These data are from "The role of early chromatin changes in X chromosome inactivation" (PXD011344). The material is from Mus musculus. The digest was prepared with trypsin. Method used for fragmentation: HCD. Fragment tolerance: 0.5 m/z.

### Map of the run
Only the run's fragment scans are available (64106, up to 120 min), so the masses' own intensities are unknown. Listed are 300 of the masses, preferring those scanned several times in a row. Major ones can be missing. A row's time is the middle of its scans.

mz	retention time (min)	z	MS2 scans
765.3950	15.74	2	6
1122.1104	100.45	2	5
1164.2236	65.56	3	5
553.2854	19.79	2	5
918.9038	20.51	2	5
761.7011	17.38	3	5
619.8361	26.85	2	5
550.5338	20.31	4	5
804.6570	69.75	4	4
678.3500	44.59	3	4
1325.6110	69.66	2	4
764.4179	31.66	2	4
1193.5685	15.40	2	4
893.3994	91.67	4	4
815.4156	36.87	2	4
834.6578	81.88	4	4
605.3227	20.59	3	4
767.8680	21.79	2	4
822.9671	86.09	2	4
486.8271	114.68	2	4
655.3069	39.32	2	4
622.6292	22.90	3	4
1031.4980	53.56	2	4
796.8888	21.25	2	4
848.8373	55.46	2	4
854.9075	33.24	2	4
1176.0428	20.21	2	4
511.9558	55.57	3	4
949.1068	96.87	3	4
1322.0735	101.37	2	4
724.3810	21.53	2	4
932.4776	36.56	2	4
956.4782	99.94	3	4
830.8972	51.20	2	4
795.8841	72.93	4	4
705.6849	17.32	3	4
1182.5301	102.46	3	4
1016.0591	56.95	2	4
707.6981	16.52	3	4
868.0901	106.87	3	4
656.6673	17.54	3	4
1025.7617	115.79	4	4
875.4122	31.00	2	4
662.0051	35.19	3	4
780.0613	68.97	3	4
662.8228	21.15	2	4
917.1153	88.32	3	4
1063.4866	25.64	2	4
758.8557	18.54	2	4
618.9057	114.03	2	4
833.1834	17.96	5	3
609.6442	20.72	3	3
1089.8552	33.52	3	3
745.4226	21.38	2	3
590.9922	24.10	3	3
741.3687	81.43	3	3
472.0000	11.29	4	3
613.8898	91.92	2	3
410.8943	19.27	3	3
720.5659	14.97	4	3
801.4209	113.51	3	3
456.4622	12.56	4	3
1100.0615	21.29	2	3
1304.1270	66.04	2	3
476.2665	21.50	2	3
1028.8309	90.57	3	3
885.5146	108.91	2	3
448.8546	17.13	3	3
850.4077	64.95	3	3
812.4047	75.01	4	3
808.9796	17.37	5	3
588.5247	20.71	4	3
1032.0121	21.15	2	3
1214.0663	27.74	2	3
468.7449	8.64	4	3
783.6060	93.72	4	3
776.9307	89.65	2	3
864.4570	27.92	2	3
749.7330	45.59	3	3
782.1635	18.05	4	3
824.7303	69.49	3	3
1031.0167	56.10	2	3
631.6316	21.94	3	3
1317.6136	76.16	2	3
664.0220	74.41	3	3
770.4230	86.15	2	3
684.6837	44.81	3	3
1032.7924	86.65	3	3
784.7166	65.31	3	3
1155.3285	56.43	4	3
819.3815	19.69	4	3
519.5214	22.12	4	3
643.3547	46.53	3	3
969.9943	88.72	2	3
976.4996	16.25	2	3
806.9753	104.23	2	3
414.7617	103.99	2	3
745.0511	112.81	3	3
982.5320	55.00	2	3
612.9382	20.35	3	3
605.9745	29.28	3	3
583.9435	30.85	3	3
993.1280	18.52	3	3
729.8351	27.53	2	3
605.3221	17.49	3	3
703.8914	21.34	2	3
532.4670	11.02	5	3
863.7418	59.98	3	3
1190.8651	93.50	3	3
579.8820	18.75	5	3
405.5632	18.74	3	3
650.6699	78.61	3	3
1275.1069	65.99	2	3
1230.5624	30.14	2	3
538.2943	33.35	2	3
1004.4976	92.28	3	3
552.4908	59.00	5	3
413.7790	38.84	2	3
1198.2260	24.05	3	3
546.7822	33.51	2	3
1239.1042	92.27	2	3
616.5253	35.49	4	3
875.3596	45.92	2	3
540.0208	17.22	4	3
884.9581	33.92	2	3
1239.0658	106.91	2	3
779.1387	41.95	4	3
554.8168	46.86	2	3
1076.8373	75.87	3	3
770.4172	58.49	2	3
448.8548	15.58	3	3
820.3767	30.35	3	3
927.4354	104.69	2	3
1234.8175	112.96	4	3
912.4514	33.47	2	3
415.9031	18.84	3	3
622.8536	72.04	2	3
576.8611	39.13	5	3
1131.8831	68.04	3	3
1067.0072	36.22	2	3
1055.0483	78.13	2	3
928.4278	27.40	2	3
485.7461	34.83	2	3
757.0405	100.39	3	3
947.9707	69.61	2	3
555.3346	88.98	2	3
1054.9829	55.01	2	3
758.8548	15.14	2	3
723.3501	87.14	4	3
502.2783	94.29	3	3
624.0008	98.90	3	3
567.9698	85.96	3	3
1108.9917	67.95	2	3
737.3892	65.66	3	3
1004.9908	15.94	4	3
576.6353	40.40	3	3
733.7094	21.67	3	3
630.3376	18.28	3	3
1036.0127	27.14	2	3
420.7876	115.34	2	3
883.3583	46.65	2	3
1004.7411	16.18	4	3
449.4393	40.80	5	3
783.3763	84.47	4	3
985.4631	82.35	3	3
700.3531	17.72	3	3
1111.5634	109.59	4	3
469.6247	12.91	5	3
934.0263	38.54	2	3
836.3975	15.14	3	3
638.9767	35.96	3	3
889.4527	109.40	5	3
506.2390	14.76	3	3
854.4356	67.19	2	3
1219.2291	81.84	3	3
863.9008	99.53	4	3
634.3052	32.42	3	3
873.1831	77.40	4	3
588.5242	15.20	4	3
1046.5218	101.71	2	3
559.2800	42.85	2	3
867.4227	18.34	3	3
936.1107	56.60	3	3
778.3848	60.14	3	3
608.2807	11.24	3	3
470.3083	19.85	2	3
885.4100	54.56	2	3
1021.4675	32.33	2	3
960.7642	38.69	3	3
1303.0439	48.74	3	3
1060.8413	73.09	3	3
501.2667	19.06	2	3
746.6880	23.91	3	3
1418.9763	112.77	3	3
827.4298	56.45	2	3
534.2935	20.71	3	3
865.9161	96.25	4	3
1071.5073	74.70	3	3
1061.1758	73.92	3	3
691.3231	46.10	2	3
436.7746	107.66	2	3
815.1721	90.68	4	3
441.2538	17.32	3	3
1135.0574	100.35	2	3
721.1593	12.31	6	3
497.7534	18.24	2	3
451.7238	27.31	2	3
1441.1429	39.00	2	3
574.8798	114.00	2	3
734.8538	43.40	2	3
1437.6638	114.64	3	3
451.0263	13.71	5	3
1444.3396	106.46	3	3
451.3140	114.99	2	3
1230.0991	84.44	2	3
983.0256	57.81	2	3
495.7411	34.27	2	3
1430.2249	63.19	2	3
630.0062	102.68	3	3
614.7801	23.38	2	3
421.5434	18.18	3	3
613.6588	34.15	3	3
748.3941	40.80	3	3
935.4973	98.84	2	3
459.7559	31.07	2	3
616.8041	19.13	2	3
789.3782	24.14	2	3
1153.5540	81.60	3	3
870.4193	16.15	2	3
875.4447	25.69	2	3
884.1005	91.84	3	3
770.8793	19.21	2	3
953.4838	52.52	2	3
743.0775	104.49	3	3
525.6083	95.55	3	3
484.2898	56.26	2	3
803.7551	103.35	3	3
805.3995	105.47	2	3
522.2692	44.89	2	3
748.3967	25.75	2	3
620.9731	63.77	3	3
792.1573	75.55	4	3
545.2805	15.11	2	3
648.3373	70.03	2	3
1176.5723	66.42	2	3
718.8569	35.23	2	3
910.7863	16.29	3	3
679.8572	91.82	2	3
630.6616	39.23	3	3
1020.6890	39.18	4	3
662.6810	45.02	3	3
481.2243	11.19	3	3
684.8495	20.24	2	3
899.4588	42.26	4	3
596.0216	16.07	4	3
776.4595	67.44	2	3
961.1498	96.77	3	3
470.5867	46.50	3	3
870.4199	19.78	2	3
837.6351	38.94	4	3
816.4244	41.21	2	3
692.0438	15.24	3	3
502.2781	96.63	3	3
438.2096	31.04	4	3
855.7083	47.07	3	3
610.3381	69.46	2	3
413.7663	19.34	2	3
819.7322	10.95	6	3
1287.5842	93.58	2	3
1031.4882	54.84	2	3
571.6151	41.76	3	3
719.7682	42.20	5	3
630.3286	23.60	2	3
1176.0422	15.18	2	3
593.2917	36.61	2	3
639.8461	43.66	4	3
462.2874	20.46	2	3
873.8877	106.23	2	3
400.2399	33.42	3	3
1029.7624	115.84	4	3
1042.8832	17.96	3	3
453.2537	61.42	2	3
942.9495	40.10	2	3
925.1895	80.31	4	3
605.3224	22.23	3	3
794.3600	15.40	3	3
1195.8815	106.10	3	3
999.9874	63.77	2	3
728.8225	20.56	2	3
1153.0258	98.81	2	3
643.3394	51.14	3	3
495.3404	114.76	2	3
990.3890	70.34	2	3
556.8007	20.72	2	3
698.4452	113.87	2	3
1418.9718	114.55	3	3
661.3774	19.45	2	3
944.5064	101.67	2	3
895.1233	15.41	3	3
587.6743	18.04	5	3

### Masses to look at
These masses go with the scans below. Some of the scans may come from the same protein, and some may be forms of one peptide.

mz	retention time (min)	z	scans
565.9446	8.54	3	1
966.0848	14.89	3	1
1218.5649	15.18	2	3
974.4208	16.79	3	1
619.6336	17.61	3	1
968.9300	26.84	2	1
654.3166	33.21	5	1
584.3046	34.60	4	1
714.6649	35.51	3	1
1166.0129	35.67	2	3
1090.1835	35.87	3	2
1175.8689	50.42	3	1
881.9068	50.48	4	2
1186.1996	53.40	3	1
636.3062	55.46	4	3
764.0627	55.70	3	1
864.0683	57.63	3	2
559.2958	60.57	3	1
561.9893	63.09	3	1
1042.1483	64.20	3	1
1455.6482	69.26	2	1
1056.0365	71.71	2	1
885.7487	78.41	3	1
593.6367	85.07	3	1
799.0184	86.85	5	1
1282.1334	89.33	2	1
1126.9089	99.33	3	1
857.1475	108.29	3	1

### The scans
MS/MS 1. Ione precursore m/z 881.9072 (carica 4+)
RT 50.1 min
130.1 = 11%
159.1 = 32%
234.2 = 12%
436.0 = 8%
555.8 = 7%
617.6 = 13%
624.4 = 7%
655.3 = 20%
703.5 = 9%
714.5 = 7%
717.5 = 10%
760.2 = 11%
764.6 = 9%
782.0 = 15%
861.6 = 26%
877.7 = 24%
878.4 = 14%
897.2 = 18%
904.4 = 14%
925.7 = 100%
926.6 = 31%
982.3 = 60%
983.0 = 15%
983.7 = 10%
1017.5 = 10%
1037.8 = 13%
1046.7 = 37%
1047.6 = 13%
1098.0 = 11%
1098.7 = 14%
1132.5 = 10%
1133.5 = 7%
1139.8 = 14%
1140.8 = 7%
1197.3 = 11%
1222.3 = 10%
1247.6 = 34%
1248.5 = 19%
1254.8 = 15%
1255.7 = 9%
Possible sequences:
  RLSENNCSLDDWEIGAGHLSSSAFNSEKNESK (highly likely)
Protein: LIM domain and actin-binding protein 1 (Lima1, Q9ERG0)
Ions assigned:
  925.7 y18++
  982.3 y19++
  1046.7 y20++
  1247.6 b11+
  159.1 immonium W
  861.6 y16++
  877.7 prec-H2O++++
  655.3 y19+++
  1248.5 b11+ iso1
  897.2 y17++
  1254.8 y23++
  782.0 b13++
  1139.8 y21++
  904.4 b8+
  1037.8 y20-H2O++
  617.6 y18+++
  234.2 y2+
  1197.3 y22++
  760.2 y21+++
  130.1 y1-NH3+
  1098.0 b30+++
  1132.5 b10+
  1222.3 b23++
  717.5 b12++ or y6-NH3+
  1017.5 b9+
  764.6 y14++
  1133.5 b10+ iso1
  714.5 b6+
  624.4 b11++

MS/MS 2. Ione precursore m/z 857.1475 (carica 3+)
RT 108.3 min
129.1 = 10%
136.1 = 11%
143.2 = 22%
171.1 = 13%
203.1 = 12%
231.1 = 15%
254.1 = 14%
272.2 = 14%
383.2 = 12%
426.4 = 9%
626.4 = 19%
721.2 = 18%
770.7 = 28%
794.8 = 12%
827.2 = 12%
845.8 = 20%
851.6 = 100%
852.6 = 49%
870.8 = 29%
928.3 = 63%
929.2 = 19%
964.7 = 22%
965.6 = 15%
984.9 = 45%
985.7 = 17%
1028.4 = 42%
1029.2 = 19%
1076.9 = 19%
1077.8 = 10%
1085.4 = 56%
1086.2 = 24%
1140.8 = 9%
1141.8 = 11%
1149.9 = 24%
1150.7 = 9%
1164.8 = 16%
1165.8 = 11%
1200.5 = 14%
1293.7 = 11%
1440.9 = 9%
Possible sequences:
  GLTENSLDSLVFESLIPKPILQR (almost certain)
Protein: Neuron navigator 2 (Nav2, V9GXT3)
Ions assigned:
  851.6 y7+
  928.3 y16++
  1085.4 y19++
  852.6 y7+ iso1
  984.9 y17++
  1028.4 y18++
  870.8 y15++
  770.7 y13++
  1149.9 y20++
  143.2 a2+
  964.7 y8+
  626.4 y5+
  721.2 y12++
  1164.8 y10+
  965.6 y8+ iso1
  272.2 b3+
  254.1 b3-H2O+
  1200.5 y21++
  171.1 b2+
  827.2 y14++
  383.2 b4-H2O+
  1165.8 y10+ iso1
  1293.7 y11+
  1140.8 y20-H2O++
  1440.9 y12+

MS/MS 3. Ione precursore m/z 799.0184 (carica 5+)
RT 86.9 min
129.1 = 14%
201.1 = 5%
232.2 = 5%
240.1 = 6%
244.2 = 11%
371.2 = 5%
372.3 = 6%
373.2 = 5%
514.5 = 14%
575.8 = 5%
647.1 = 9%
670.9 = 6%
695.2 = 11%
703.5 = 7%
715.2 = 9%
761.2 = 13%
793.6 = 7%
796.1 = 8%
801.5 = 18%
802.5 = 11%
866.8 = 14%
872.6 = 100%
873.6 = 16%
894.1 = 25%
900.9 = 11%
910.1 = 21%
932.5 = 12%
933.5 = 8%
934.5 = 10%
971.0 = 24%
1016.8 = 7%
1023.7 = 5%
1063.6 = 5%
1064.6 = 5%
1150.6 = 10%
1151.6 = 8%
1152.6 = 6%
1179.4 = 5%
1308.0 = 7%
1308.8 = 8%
Possible sequences:
  KEIIQDVTLHDLDVANARPQGGQDILSMMGQLMKPK as its M+1 isotope (highly likely)
Protein: RuvB-like 1 (Ruvbl1, P60122)
Ions assigned:
  872.6 b24+++
  894.1 b16-H2O++ or y25-H2O+++
  971.0 y18-H2O++ or b27-NH3+++
  910.1 b25+++
  801.5 y7+
  129.1 y1-H2O+
  761.2 b13++
  932.5 y8+
  802.5 y7+ iso1
  244.2 y2+
  1150.6 y10+
  647.1 b11++
  933.5 y8+ iso1
  1151.6 y10+ iso1
  1016.8 b18++
  1308.0 b24++
  703.5 b12++
  372.3 y3+
  240.1 b2-H2O+
  1023.7 b9-NH3+
  371.2 b3+
  575.8 y10++
  1063.6 y9+

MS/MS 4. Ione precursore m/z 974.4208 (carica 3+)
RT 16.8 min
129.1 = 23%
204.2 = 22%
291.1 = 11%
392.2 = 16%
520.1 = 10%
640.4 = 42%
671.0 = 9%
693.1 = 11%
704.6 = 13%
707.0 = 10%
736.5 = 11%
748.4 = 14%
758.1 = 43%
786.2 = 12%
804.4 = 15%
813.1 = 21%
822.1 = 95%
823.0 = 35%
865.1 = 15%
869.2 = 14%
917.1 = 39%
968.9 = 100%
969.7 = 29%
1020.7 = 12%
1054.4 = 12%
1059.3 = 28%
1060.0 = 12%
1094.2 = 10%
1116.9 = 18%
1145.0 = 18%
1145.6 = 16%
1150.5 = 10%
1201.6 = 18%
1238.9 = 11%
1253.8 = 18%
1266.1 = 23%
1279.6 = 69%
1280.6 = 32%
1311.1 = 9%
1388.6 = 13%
Possible sequences:
  (ac)-MENCLGDSRHEAEKPETSENTETSGK (almost certain)
Protein: LIM domain and actin-binding protein 1 (Lima1, Q9ERG0)
Ions assigned:
  822.1 b14++
  1279.6 y12+
  758.1 b13++
  640.4 y12++
  917.1 y25+++
  1280.6 y12+ iso1
  1059.3 y19++
  129.1 y1-H2O+
  204.2 y2+
  813.1 b14-H2O++
  1145.0 y21++
  1116.9 y20++
  392.2 y4+
  804.4 y15++
  869.2 y16++
  704.6 y13++
  1388.6 b25++
  736.5 y7+
  291.1 y3+
  693.1 b12++
  1150.5 b20++
  520.1 b4+

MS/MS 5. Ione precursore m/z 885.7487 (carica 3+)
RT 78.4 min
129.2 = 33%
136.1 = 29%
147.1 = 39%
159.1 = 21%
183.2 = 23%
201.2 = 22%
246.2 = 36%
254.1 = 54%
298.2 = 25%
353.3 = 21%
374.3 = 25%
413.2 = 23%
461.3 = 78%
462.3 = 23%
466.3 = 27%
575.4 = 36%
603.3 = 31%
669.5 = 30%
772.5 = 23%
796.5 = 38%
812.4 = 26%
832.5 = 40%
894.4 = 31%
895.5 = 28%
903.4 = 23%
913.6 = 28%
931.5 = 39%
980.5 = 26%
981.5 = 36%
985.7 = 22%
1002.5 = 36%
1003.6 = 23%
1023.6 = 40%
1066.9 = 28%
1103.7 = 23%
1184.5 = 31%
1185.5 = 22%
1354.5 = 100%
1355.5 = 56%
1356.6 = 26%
Possible sequences: unknown

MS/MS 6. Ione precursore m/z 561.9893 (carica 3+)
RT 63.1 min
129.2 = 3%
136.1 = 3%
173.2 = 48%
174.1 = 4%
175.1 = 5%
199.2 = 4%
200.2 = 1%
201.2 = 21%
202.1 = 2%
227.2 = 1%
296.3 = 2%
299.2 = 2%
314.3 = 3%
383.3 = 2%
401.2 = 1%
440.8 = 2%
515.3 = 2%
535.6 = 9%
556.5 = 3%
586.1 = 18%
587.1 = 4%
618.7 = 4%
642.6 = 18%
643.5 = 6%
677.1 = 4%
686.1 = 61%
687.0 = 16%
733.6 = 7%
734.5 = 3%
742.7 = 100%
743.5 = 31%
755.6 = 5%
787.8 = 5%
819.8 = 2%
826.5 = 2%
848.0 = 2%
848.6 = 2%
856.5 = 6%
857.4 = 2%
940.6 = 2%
Possible sequences:
  SILSLTGRPTPLSWR (almost certain)
Protein: Neuron navigator 2 (Nav2, V9GXT3)
Ions assigned:
  742.7 y13++
  686.1 y12++
  173.2 a2+
  201.2 b2+
  586.1 y10++
  642.6 y11++
  535.6 y9++
  733.6 y13-H2O++
  856.5 y7+
  755.6 b14++
  175.1 y1+
  677.1 y12-H2O++
  314.3 b3+
  857.4 y7+ iso1
  383.3 b4-H2O+

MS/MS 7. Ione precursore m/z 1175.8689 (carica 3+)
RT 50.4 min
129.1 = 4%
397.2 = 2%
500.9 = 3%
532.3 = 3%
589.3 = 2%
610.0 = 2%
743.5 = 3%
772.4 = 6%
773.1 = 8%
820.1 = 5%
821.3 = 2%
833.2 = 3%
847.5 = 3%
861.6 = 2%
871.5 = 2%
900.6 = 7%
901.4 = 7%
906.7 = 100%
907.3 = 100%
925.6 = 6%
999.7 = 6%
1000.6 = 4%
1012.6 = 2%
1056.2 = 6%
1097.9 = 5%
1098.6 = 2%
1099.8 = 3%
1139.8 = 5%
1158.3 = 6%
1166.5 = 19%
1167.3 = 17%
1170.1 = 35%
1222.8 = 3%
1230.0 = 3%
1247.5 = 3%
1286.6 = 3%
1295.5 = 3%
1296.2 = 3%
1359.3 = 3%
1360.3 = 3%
Possible sequences:
  RLSENNCSLDDWEIGAGHLSSSAFNSEKNESK as its M+1 isotope (less likely)
  RLSENNCSLDDWEIGAGHLSSSAFN(deam)SEKNESK (less likely)
  RLSENNCSLDDWEIGAGHLSSSAFNSEKN(deam)ESK (less likely)
Protein: LIM domain and actin-binding protein 1 (Lima1, Q9ERG0), if the peptide is right
Ions assigned, assuming the first:
  773.1 b13-H2O++
  999.7 b18++
  1056.2 b19++
  925.6 y18++
  1139.8 y21++
  1295.5 b24++
  1247.5 b11+
  1286.6 b24-H2O++
  1099.8 b20++
  861.6 y16++

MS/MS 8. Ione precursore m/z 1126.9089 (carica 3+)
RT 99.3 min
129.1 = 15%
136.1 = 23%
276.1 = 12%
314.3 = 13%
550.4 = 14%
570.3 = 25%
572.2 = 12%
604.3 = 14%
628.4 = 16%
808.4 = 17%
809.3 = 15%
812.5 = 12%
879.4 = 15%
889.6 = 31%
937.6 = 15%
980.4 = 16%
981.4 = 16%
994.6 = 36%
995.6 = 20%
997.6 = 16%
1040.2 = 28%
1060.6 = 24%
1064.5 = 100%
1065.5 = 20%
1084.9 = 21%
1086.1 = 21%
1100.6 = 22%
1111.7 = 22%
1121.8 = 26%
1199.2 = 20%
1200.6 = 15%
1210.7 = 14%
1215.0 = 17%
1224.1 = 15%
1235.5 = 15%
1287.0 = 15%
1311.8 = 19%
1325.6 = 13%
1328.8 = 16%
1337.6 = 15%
Possible sequences:
  QGSPNGYAVLLAIQSTPSGPGAEGMPVVEPGLQR as its M+1 isotope (less likely)
  QGSPN(deam)GYAVLLAIQSTPSGPGAEGMPVVEPGLQR (less likely)
Either deamidation, or the instrument picked a heavier isotope.
Protein: Putative RNA-binding protein 15B (Rbm15b, Q6PHZ5), if the peptide is right
Ions assigned, assuming the first:
  994.6 y9+
  889.6 y18++
  570.3 y5+
  136.1 immonium Y
  1100.6 b11+
  995.6 y9+ iso1
  1311.8 y12+
  1328.8 y27-H2O++
  1337.6 y27++

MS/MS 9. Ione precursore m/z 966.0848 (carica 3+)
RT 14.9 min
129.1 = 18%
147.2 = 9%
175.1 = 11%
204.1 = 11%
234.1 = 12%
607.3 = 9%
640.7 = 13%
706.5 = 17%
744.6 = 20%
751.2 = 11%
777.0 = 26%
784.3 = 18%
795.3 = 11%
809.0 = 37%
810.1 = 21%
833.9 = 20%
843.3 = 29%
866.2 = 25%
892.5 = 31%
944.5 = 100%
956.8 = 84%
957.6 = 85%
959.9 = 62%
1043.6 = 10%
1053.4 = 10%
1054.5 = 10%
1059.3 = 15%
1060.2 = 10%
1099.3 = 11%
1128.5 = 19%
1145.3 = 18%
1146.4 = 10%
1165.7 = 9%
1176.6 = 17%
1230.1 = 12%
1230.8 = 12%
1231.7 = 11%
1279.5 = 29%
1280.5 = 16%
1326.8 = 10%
Possible sequences:
  M(ox)ENCLGDSRHEAEKPETSENTETSGK as its M+1 isotope (highly likely)
Protein: LIM domain and actin-binding protein 1 (Lima1, Q9ERG0)
Ions assigned:
  959.9 prec-H2O+++
  809.0 b14++
  1279.5 y12+
  866.2 b8+
  1128.5 b20-H2O++
  1145.3 y21++
  129.1 y1-H2O+
  706.5 y19+++
  1280.5 y12+ iso1
  1059.3 y19++
  795.3 y15-H2O++ or y22-H2O+++
  751.2 a7+
  204.1 y2+
  1053.4 y10+
  147.2 y1+
  607.3 b5+

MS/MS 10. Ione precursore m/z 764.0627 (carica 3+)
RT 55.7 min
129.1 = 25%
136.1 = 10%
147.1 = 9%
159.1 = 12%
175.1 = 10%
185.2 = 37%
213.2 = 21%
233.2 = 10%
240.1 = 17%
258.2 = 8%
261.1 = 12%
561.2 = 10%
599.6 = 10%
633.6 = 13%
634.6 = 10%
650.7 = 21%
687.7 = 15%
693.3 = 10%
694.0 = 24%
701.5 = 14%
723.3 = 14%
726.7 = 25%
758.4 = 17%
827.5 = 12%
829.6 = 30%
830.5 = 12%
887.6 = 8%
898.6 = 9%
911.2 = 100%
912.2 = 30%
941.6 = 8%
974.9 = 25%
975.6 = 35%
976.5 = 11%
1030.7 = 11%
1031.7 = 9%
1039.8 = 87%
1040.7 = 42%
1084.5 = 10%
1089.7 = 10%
Possible sequences:
  LVEKYESDRTELGFTSFIR (highly likely)
Protein: Protein disulfide-isomerase A5 (Pdia5, Q921X9)
Ions assigned:
  911.2 y15++
  1039.8 y17++
  185.2 a2+
  829.6 y14++
  726.7 y18+++
  974.9 y16++
  213.2 b2+
  650.7 y16+++
  758.4 prec-H2O+++
  827.5 y7+
  1030.7 y17-H2O++
  175.1 y1+
  561.2 b9++
  136.1 immonium Y

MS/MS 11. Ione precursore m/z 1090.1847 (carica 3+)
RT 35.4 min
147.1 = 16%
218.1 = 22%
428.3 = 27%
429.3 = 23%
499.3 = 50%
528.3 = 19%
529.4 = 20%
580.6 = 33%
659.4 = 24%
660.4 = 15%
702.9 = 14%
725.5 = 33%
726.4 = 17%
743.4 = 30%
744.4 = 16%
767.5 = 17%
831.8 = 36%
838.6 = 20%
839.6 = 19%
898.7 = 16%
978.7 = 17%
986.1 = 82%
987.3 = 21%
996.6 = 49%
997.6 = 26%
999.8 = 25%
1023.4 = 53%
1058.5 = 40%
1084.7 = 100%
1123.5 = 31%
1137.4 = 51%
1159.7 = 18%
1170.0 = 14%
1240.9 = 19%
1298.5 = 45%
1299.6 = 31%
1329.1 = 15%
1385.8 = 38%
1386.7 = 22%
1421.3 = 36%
Possible sequences:
  SDNEETLGRPAQPPN(deam)AGESPHSPGVEDAPIAK (more likely than not)
Protein: LIM domain and actin-binding protein 1 (Lima1, Q9ERG0), if the peptide is right
Ions assigned:
  986.1 y20++
  1137.4 b22++
  499.3 y5+
  996.6 y10+
  1298.5 b12+
  1385.8 b27++
  831.8 y17++
  1421.3 b28++
  1299.6 b12+ iso1
  743.4 y7+
  428.3 y4+
  997.6 y10+ iso1
  659.4 y13++ or b6-NH3+
  218.1 y2+
  1240.9 y25++
  767.5 y15++
  744.4 y7+ iso1
  147.1 y1+
  702.9 y14++

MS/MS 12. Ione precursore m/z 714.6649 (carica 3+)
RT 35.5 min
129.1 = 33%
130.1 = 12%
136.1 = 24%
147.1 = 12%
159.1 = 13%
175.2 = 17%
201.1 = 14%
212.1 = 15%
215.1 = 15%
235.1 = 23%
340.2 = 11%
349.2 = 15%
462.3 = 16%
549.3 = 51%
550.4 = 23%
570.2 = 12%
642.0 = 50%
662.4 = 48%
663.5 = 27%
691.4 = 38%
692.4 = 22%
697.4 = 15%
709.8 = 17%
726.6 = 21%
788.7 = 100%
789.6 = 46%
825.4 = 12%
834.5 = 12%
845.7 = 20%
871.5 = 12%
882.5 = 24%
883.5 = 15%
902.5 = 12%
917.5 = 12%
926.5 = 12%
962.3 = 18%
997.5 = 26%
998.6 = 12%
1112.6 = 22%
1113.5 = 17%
Possible sequences:
  KTSMDGAPNQDDGYLSLSSR (almost certain)
Protein: Neuron navigator 2 (Nav2, V9GXT3)
Ions assigned:
  549.3 y5+
  662.4 y6+
  691.4 b7+
  663.5 y6+ iso1
  997.5 y9+
  882.5 y8+
  136.1 immonium Y
  550.4 y5+ iso1
  692.4 b7+ iso1
  1112.6 y10+
  726.6 y13++
  1113.5 y10+ iso1
  175.2 y1+
  462.3 y4+
  883.5 y8+ iso1
  212.1 b2-H2O+
  349.2 y3+
  159.1 b3++
  825.4 y7+
  998.6 y9+ iso1
  902.5 b9+

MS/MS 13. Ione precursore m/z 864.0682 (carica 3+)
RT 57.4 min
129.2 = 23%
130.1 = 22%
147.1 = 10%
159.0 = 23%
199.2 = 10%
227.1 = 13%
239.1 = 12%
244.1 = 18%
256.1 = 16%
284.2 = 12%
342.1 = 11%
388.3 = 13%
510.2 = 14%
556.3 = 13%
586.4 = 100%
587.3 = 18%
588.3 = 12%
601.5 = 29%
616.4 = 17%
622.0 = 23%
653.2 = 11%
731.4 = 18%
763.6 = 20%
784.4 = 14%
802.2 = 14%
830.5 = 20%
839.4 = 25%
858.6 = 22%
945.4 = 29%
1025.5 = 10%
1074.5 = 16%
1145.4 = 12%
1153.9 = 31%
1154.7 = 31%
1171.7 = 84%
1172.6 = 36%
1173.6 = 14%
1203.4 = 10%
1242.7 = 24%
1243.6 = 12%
Possible sequences:
  WPPEDDVC(triox)KTEAPEDVDLDLKK (more likely than not)
Protein: LIM domain and actin-binding protein 1 (Lima1, Q9ERG0), if the peptide is right
Ions assigned:
  586.4 y10++
  1171.7 y10+
  1172.6 y10+ iso1
  1153.9 y20++
  945.4 y8+
  839.4 b7+
  1242.7 y11+
  622.0 y11++
  159.0 immonium W
  830.5 y7+
  731.4 y6+
  616.4 y5+
  256.1 a2+
  1074.5 y9+
  510.2 b4+
  802.2 y21+++
  388.3 y3+
  1243.6 y11+ iso1
  284.2 b2+
  147.1 y1+

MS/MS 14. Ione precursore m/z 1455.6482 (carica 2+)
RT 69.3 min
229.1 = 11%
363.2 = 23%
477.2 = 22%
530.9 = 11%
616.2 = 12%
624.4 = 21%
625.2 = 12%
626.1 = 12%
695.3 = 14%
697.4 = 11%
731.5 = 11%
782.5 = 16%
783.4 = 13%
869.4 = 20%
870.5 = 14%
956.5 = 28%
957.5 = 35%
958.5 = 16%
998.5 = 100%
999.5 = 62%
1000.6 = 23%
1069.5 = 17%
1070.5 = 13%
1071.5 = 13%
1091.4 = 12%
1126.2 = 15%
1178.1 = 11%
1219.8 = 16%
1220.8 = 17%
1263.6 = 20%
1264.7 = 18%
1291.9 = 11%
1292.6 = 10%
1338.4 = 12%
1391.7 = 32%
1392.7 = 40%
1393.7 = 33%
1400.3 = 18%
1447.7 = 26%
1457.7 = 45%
Possible sequences:
  LSENNCSLDDWEIGAGHLSSSAFNSEK (highly likely)
Protein: LIM domain and actin-binding protein 1 (Lima1, Q9ERG0)
Ions assigned:
  1391.7 y14+
  956.5 y9+
  363.2 y3+
  477.2 y4+
  624.4 y5+
  1263.6 y12+
  869.4 y8+
  1264.7 y12+ iso1
  1069.5 y10+
  782.5 y7+
  695.3 y6+
  1070.5 y10+ iso1
  1091.4 b10+

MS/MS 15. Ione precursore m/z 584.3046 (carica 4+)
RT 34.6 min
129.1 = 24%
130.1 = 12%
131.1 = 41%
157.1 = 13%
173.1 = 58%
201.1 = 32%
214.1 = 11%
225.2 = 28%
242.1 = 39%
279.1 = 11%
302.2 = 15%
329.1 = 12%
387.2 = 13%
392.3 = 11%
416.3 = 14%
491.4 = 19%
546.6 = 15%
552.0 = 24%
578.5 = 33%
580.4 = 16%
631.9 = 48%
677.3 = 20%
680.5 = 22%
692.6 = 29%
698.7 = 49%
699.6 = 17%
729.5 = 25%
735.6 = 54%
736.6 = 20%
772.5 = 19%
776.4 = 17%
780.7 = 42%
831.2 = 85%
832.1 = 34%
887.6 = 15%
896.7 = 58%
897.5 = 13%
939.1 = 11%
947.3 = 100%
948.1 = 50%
Possible sequences:
  LQSLTMTAEQKDSELNELRK (almost certain)
Protein: Neuron navigator 2 (Nav2, V9GXT3)
Ions assigned:
  947.3 y16++
  831.2 y14++
  896.7 y15++
  698.7 y18+++
  631.9 y16+++
  780.7 y13++
  242.1 b2+
  225.2 b2-NH3+
  129.1 y1-H2O+
  680.5 y11++
  772.5 y6+
  416.3 y3+
  329.1 b3+
  214.1 a2+

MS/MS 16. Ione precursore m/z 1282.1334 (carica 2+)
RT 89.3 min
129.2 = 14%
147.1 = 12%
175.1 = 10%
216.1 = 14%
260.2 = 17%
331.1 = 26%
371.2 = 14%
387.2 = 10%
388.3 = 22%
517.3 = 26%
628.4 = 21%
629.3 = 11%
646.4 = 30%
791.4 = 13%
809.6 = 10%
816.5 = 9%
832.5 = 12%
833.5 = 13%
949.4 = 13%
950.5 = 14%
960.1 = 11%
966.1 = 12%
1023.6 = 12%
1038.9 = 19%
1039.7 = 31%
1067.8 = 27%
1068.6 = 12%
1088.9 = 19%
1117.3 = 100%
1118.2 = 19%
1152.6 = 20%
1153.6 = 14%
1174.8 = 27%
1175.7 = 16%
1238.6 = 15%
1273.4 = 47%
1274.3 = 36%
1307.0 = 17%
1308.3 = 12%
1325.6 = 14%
Possible sequences:
  SQDVGFWEGEVVRELSVEEQIK (almost certain)
Protein: LIM domain and actin-binding protein 1 (Lima1, Q9ERG0)
Ions assigned:
  1117.3 y19++
  1273.4 prec-H2O++
  646.4 y5+
  1067.8 y18++
  1174.8 y20++
  331.1 b3+
  517.3 y4+
  388.3 y3+
  628.4 y5-H2O+
  1152.6 b20++
  260.2 y2+
  1238.6 y21++
  371.2 y3-NH3+
  216.1 b2+
  129.2 y1-H2O+
  949.4 b8+
  832.5 y7+
  147.1 y1+

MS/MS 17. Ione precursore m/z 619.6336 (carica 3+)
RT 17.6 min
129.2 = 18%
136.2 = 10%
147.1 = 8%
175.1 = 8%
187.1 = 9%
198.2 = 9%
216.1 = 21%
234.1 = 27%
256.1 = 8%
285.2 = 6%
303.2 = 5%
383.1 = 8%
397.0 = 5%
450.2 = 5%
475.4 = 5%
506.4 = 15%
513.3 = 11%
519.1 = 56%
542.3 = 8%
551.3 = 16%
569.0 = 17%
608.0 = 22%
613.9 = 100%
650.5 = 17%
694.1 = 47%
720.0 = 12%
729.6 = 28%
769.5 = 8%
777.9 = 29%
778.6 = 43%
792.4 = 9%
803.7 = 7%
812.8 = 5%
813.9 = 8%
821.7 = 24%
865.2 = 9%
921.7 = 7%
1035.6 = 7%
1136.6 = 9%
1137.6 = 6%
Possible sequences:
  QSSPASYTNELKTSESK (almost certain)
Protein: LIM domain and actin-binding protein 1 (Lima1, Q9ERG0)
Ions assigned:
  613.9 prec-H2O+++
  519.1 y14+++
  694.1 y12++
  777.9 y14++
  729.6 y13++
  234.1 y2+
  821.7 y15++
  216.1 b2+
  129.2 y1-H2O+
  650.5 y11++
  569.0 y10++
  551.3 y5+
  136.2 immonium Y
  198.2 b2-H2O+
  792.4 y7+
  865.2 y16++
  1136.6 y10+
  147.1 y1+
  383.1 b4-NH3+
  1035.6 y9+
  921.7 y8+
  285.2 b3-H2O+
  1137.6 y10+ iso1
  397.0 y7++
  303.2 b3+
  450.2 y4+

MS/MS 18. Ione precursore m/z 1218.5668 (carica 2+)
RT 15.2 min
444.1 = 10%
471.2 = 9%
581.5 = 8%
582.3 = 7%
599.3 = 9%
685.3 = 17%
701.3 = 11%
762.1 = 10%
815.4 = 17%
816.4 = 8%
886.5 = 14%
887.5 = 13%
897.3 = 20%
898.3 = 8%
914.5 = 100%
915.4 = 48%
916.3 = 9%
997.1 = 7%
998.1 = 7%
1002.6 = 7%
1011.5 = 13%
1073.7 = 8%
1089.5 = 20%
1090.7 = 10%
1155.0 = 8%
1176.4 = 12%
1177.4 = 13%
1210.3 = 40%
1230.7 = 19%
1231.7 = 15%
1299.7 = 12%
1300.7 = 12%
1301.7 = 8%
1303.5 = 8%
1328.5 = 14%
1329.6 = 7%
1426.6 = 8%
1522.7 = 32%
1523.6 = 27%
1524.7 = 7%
Possible sequences:
  WEQKENVPPGPEACSVHQEGSK (highly likely)
Protein: LIM domain and actin-binding protein 1 (Lima1, Q9ERG0)
Ions assigned:
  914.5 b7+
  915.4 b7+ iso1
  1522.7 y15+
  1523.6 y15+ iso1
  897.3 b7-NH3+
  815.4 b6+
  685.3 y6+
  886.5 a7+
  1328.5 y13+
  1011.5 b8+
  701.3 b5+
  444.1 b3+
  762.1 y15++
  898.3 b7-NH3+ iso1
  1073.7 b19++
  816.4 b6+ iso1
  997.1 y19++
  1329.6 y13+ iso1

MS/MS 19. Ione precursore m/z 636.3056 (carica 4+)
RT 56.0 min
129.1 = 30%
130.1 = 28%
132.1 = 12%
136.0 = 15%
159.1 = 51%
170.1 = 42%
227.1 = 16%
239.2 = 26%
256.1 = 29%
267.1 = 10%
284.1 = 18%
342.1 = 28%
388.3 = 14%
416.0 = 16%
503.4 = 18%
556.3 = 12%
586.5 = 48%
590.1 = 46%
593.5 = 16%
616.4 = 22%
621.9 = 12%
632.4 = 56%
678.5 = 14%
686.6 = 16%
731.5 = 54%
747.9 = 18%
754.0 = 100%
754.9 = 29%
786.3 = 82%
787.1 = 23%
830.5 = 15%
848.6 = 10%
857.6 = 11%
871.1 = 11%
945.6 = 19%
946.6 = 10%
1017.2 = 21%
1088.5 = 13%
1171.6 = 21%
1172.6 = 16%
Possible sequences:
  WPPEDDVCKTEAPEDVDLDLKK (almost certain)
Protein: LIM domain and actin-binding protein 1 (Lima1, Q9ERG0)
Ions assigned:
  754.0 y20+++
  786.3 y21+++
  731.5 y6+
  159.1 immonium W
  586.5 b10++ or y10++
  129.1 y1-H2O+
  256.1 a2+
  616.4 y5+
  1017.2 y18++
  1171.6 y10+
  945.6 y8+
  503.4 y4+
  284.1 b2+
  416.0 y7++
  686.6 y12++ or b12++
  1172.6 y10+ iso1
  830.5 y7+
  388.3 y3+
  621.9 y11++
  946.6 y8+ iso1

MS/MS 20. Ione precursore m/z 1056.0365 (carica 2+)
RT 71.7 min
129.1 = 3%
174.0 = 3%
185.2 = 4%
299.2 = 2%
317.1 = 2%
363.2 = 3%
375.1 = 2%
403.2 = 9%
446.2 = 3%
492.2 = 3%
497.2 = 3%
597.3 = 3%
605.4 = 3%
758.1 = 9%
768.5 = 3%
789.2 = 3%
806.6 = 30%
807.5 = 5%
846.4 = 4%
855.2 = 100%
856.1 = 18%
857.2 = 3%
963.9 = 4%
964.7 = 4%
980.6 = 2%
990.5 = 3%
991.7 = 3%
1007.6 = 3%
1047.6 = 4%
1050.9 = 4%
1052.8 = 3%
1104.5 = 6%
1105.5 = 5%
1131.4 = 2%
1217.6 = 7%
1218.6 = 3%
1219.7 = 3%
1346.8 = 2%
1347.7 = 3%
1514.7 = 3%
Possible sequences:
  IAW(diox)PPPAELGGSGSALEEGIK (highly likely)
Protein: LIM domain and actin-binding protein 1 (Lima1, Q9ERG0)
Ions assigned:
  855.2 y18++
  806.6 y17++
  403.2 b3+
  758.1 y16++
  1217.6 y13+
  1104.5 y12+
  1105.5 y12+ iso1
  185.2 b2+
  846.4 y8+
  963.9 y19++
  1218.6 y13+ iso1
  1007.6 b9+
  129.1 y1-H2O+
  1514.7 y16+
  446.2 y4+
  1347.7 y14+ iso1
  597.3 b5+
  317.1 y3+
  1346.8 y14+
  375.1 a3+
  299.2 y3-H2O+

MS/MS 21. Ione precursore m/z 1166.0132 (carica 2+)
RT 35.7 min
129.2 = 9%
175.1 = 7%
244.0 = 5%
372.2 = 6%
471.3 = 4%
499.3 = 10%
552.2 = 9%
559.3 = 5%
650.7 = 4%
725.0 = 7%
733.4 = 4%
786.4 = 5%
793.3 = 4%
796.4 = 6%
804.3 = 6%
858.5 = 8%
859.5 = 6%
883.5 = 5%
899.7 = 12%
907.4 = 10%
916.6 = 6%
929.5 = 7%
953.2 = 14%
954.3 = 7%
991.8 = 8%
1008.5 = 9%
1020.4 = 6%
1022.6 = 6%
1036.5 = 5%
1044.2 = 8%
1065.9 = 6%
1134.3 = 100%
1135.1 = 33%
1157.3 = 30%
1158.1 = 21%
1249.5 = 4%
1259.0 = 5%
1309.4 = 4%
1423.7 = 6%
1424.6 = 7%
Possible sequences:
  KGWSESEQSEEFGGGIATM(ox)ER (highly likely)
Protein: LIM domain and actin-binding protein 1 (Lima1, Q9ERG0)
Ions assigned:
  1157.3 prec-H2O++
  907.4 y9+
  552.2 y4+
  1424.6 b12+
  175.1 y1+
  372.2 b3+
  804.3 b7+
  1036.5 y10-H2O+
  786.4 b7-H2O+
  793.3 y7+
  1249.5 a11+

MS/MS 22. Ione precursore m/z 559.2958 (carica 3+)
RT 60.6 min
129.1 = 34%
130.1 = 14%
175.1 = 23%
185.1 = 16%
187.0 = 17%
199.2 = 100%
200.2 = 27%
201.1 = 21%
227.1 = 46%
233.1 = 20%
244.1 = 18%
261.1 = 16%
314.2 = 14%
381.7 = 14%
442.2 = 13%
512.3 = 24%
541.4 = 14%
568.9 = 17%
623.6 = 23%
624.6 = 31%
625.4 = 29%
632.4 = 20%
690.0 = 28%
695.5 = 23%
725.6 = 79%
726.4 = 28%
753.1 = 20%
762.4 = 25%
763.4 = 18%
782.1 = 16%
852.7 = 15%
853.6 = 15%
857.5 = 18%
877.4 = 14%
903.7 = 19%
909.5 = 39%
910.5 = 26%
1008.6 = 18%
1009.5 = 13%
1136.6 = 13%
Possible sequences:
  LLANQQVFHISCFR (almost certain)
Protein: LIM domain and actin-binding protein 1 (Lima1, Q9ERG0)
Ions assigned:
  199.2 a2+
  725.6 y12++
  227.1 b2+
  909.5 y7+
  625.4 y5+
  690.0 y11++
  910.5 y7+ iso1
  762.4 y6+
  512.3 y4+
  175.1 y1+
  1008.6 y8+
  568.9 y9++
  782.1 y13++
  381.7 y6++
  1136.6 y9+
  1009.5 y8+ iso1

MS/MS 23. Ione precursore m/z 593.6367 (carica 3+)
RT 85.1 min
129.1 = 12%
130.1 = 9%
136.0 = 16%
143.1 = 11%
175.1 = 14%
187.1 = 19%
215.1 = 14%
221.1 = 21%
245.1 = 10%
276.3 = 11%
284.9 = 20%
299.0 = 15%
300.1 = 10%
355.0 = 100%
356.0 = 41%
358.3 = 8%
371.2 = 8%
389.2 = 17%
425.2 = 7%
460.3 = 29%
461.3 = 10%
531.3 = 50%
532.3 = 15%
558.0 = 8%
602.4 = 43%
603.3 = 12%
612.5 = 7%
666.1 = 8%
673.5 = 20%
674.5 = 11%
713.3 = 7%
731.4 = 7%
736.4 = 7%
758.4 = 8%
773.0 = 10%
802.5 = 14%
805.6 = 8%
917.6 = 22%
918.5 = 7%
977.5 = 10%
Possible sequences:
  LTSSVSCALDEAAAALTR (almost certain)
Protein: Ankyrin repeat domain-containing protein 17 (Ankrd17, Q99NH0)
Ions assigned:
  531.3 y5+
  602.4 y6+
  460.3 y4+
  917.6 y9+
  673.5 y7+
  389.2 b4+ or y3+
  532.3 y5+ iso1
  802.5 y8+
  175.1 y1+
  215.1 b2+
  603.3 y6+ iso1
  276.3 y2+
  674.5 y7+ iso1
  977.5 b10+
  461.3 y4+ iso1
  918.5 y9+ iso1
  731.4 b8-H2O+

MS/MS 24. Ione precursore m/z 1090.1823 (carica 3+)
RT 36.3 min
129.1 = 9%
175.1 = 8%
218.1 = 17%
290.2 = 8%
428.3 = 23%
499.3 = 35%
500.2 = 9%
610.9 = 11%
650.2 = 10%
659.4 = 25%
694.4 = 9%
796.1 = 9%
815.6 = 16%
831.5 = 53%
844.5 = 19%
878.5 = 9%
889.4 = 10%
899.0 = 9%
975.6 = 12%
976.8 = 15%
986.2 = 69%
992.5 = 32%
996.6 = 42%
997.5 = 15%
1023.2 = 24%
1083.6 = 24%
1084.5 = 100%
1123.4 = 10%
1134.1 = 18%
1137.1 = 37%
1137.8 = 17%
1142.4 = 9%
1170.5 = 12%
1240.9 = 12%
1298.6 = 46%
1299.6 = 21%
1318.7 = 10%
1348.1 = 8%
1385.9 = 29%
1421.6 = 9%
Possible sequences:
  SDNEETLGRPAQPPN(deam)AGESPHSPGVEDAPIAK (highly likely)
Protein: LIM domain and actin-binding protein 1 (Lima1, Q9ERG0)
Ions assigned:
  986.2 y20++
  831.5 y17++
  1298.6 b12+
  996.6 y10+
  1137.1 b22++
  499.3 y5+
  1385.9 b27++
  659.4 y13++
  1083.6 y11+
  1023.2 y30+++
  428.3 y4+
  1134.1 y23++
  218.1 y2+
  976.8 b19++ or y20-H2O++
  997.5 y10+ iso1
  1240.9 y25++
  1170.5 b11+
  610.9 y12++
  889.4 y18++
  500.2 y5+ iso1
  1421.6 b28++
  899.0 y27+++
  129.1 y1-H2O+
  796.1 y16++
  175.1 a2+
  1348.1 y27++

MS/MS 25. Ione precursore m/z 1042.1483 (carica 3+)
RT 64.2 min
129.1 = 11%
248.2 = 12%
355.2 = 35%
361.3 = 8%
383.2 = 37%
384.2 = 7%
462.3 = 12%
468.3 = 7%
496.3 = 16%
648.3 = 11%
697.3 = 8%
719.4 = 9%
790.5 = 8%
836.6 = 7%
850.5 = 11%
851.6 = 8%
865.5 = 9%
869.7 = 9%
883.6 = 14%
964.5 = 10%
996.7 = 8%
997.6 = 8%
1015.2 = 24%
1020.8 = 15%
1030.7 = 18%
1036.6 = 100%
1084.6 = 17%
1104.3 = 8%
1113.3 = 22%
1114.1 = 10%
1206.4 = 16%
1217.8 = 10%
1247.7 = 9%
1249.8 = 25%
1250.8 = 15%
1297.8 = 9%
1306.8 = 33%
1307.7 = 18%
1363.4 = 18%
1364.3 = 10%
Possible sequences: no reliable match

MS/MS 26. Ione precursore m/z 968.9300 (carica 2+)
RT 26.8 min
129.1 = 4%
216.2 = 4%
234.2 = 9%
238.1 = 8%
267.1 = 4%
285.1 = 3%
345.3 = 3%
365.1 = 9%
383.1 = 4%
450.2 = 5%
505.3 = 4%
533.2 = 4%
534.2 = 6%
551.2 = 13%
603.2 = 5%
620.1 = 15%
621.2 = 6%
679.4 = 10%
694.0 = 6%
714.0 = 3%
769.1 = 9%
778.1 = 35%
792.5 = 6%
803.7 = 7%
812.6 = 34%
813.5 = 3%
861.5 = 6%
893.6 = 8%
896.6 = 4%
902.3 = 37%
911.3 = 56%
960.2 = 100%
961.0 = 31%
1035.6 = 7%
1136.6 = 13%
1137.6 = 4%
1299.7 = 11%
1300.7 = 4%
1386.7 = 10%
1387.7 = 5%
Relative to scan 17, this peptide measures about 79.97 Da heavier. Recurring here: that scan's y2+, y4+, y7+, y9+, y10+ and y14++. Moved by the same mass, divided by the ion's charge: that scan's b3+ to 383.1, y15++ to 861.5.
Possible sequences:
  QSS(ph)PASYTNELKTSESK (almost certain)
Protein: LIM domain and actin-binding protein 1 (Lima1, Q9ERG0)
Ions assigned:
  960.2 prec-H2O++
  902.3 b8+
  778.1 y14++
  812.6 y15-H3PO4++
  1136.6 y10+
  551.2 b5+ or y5+
  1299.7 y11+
  1386.7 y12+
  679.4 y6+
  365.1 b3-H2O+
  234.2 y2+
  769.1 y14-H2O++
  1035.6 y9+
  803.7 b15-H3PO4++
  792.5 y7+
  534.2 b5-NH3+
  861.5 y15++
  1387.7 y12+ iso1
  450.2 y4+
  533.2 b5-H2O+
  129.1 y1-H2O+
  1137.6 y10+ iso1
  383.1 b3+
  1300.7 y11+ iso1
  285.1 b3-H3PO4+
  345.3 y3-H2O+

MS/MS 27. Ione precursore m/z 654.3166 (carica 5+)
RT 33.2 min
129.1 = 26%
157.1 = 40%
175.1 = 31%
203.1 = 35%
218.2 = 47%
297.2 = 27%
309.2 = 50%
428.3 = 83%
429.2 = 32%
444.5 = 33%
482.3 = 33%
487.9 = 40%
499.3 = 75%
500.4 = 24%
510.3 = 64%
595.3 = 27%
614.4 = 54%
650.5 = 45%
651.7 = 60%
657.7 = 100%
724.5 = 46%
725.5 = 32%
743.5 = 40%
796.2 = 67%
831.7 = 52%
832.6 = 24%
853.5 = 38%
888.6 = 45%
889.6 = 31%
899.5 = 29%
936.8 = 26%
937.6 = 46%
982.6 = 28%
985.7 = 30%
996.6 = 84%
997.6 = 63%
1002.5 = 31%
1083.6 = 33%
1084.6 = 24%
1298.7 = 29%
Compared with scan 24, this peptide measures about 0.98 Da lighter. Shared peaks include that scan's y2+, y4+, y5+, y10+, y11+, y16++, y17++ and y20++.
Possible sequences:
  SDNEETLGRPAQPPNAGESPHSPGVEDAPIAK (almost certain)
Protein: LIM domain and actin-binding protein 1 (Lima1, Q9ERG0)
Ions assigned:
  657.7 y20+++
  996.6 y10+
  428.3 y4+
  499.3 y5+
  796.2 y16++
  997.6 y10+ iso1
  614.4 y6+
  831.7 y17++
  218.2 y2+
  888.6 y18++
  743.5 y7+
  203.1 b2+
  1083.6 y11+
  429.2 y4+ iso1
  1002.5 b9+
  175.1 a2+
  985.7 y20++
  899.5 y9+
  1298.7 b12+
  129.1 y1-H2O+
  936.8 y19++
  500.4 y5+ iso1
  1084.6 y11+ iso1

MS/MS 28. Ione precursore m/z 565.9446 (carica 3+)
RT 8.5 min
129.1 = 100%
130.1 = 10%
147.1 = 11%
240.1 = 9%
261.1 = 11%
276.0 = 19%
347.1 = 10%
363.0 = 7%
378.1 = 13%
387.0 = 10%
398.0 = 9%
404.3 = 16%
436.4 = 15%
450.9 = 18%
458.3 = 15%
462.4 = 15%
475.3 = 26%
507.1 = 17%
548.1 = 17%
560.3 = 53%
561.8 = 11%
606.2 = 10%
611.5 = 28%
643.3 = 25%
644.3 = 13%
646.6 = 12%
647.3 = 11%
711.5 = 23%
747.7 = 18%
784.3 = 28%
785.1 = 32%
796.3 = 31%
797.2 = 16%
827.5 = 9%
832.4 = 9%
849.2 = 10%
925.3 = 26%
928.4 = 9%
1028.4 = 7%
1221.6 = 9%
Possible sequences:
  KFQAPAKESCVECQK (almost certain)
Protein: LIM domain and actin-binding protein 1 (Lima1, Q9ERG0)
Ions assigned:
  129.1 y1-H2O+
  560.3 prec-H2O+++
  796.3 y7+
  784.3 y14++
  611.5 y11++
  475.3 b4+
  925.3 y8+
  643.3 b6+
  711.5 b13++
  276.0 b2+
  450.9 b8++
  507.1 y4+
  404.3 b3+
  797.2 y7+ iso1
  458.3 b4-NH3+
  378.1 y3+
  644.3 b6+ iso1
  147.1 y1+
  647.3 y12++
  606.2 y5+
  1221.6 y11+

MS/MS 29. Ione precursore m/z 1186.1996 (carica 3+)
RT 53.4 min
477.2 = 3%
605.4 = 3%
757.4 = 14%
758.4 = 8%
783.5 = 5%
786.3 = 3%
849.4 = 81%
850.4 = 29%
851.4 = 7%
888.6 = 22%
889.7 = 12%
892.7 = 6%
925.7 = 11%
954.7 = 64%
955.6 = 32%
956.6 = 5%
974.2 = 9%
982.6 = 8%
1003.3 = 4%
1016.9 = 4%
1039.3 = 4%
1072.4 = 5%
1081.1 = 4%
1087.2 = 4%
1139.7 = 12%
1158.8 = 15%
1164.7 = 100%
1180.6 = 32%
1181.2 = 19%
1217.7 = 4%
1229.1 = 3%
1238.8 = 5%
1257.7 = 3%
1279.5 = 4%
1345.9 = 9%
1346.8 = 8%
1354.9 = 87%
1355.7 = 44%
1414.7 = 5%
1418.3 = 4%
Possible sequences:
  RLSENNC(diox)SLDDWEIGAGHLSSSAFNSEKNESK (less likely)
Protein: LIM domain and actin-binding protein 1 (Lima1, Q9ERG0), if the peptide is right
Ions assigned:
  1164.7 b10+
  1354.9 y25++
  849.4 b7+
  1180.6 prec-H2O+++
  850.4 b7+ iso1
  1158.8 b21++
  1139.7 y21++
  925.7 y18++
  1345.9 y25-H2O++
  1414.7 y13+
  1279.5 b11+
  1229.1 b23-H2O++
  605.4 y5+
  477.2 y4+

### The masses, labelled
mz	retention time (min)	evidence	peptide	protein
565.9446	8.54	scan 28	KFQAPAKESCVECQK	Lima1
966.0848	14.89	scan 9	M(ox)ENCLGDSRHEAEKPETSENTETSGK as its M+1 isotope	Lima1
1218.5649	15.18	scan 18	WEQKENVPPGPEACSVHQEGSK	Lima1
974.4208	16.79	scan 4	(ac)-MENCLGDSRHEAEKPETSENTETSGK	Lima1
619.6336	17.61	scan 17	QSSPASYTNELKTSESK	Lima1
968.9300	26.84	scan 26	QSS(ph)PASYTNELKTSESK	Lima1
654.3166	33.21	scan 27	SDNEETLGRPAQPPNAGESPHSPGVEDAPIAK	Lima1
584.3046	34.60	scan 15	LQSLTMTAEQKDSELNELRK	Nav2
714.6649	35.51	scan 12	KTSMDGAPNQDDGYLSLSSR	Nav2
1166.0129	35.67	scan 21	KGWSESEQSEEFGGGIATM(ox)ER	Lima1
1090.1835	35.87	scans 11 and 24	SDNEETLGRPAQPPN(deam)AGESPHSPGVEDAPIAK	Lima1
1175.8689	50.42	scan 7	RLSENNCSLDDWEIGAGHLSSSAFNSEKNESK as its M+1 isotope (only a guess)	Lima1, if the peptide is right
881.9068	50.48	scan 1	RLSENNCSLDDWEIGAGHLSSSAFNSEKNESK	Lima1
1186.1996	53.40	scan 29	RLSENNC(diox)SLDDWEIGAGHLSSSAFNSEKNESK (only a guess)	Lima1, if the peptide is right
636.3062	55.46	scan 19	WPPEDDVCKTEAPEDVDLDLKK	Lima1
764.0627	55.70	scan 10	LVEKYESDRTELGFTSFIR	Pdia5
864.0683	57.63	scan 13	WPPEDDVC(triox)KTEAPEDVDLDLKK (uncertain)	Lima1, if the peptide is right
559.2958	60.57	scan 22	LLANQQVFHISCFR	Lima1
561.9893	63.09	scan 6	SILSLTGRPTPLSWR	Nav2
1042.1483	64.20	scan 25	unlabelled	-
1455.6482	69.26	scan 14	LSENNCSLDDWEIGAGHLSSSAFNSEK	Lima1
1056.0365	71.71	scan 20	IAW(diox)PPPAELGGSGSALEEGIK	Lima1
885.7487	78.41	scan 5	unlabelled	-
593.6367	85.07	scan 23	LTSSVSCALDEAAAALTR	Ankrd17
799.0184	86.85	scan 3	KEIIQDVTLHDLDVANARPQGGQDILSMMGQLMKPK as its M+1 isotope	Ruvbl1
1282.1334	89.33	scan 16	SQDVGFWEGEVVRELSVEEQIK	Lima1
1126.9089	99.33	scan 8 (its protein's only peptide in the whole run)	QGSPNGYAVLLAIQSTPSGPGAEGMPVVEPGLQR as its M+1 isotope (only a guess)	Rbm15b, if the peptide is right (rests on one peptide)
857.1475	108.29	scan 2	GLTENSLDSLVFESLIPKPILQR	Nav2

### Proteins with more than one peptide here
- Scans 1, 4, 9, 14, 16, 17, 18, 19, 20, 21, 22, 24, 26, 27 and 28: 12 peptides of LIM domain and actin-binding protein 1 (Lima1, Q9ERG0). These scans cover residues 161-186, 223-254, 281-297, 301-322, 379-393, 401-414, 467-498, 528-548, 554-575, 612-632 and 720-741 of its 753 residues. Scans 7, 11, 13 and 29 may belong here too.
- Scans 2, 6, 12 and 15: 4 peptides of Neuron navigator 2 (Nav2, V9GXT3). These scans cover residues 714-728, 1110-1129, 1618-1637 and 2003-2025 of its 2371 residues.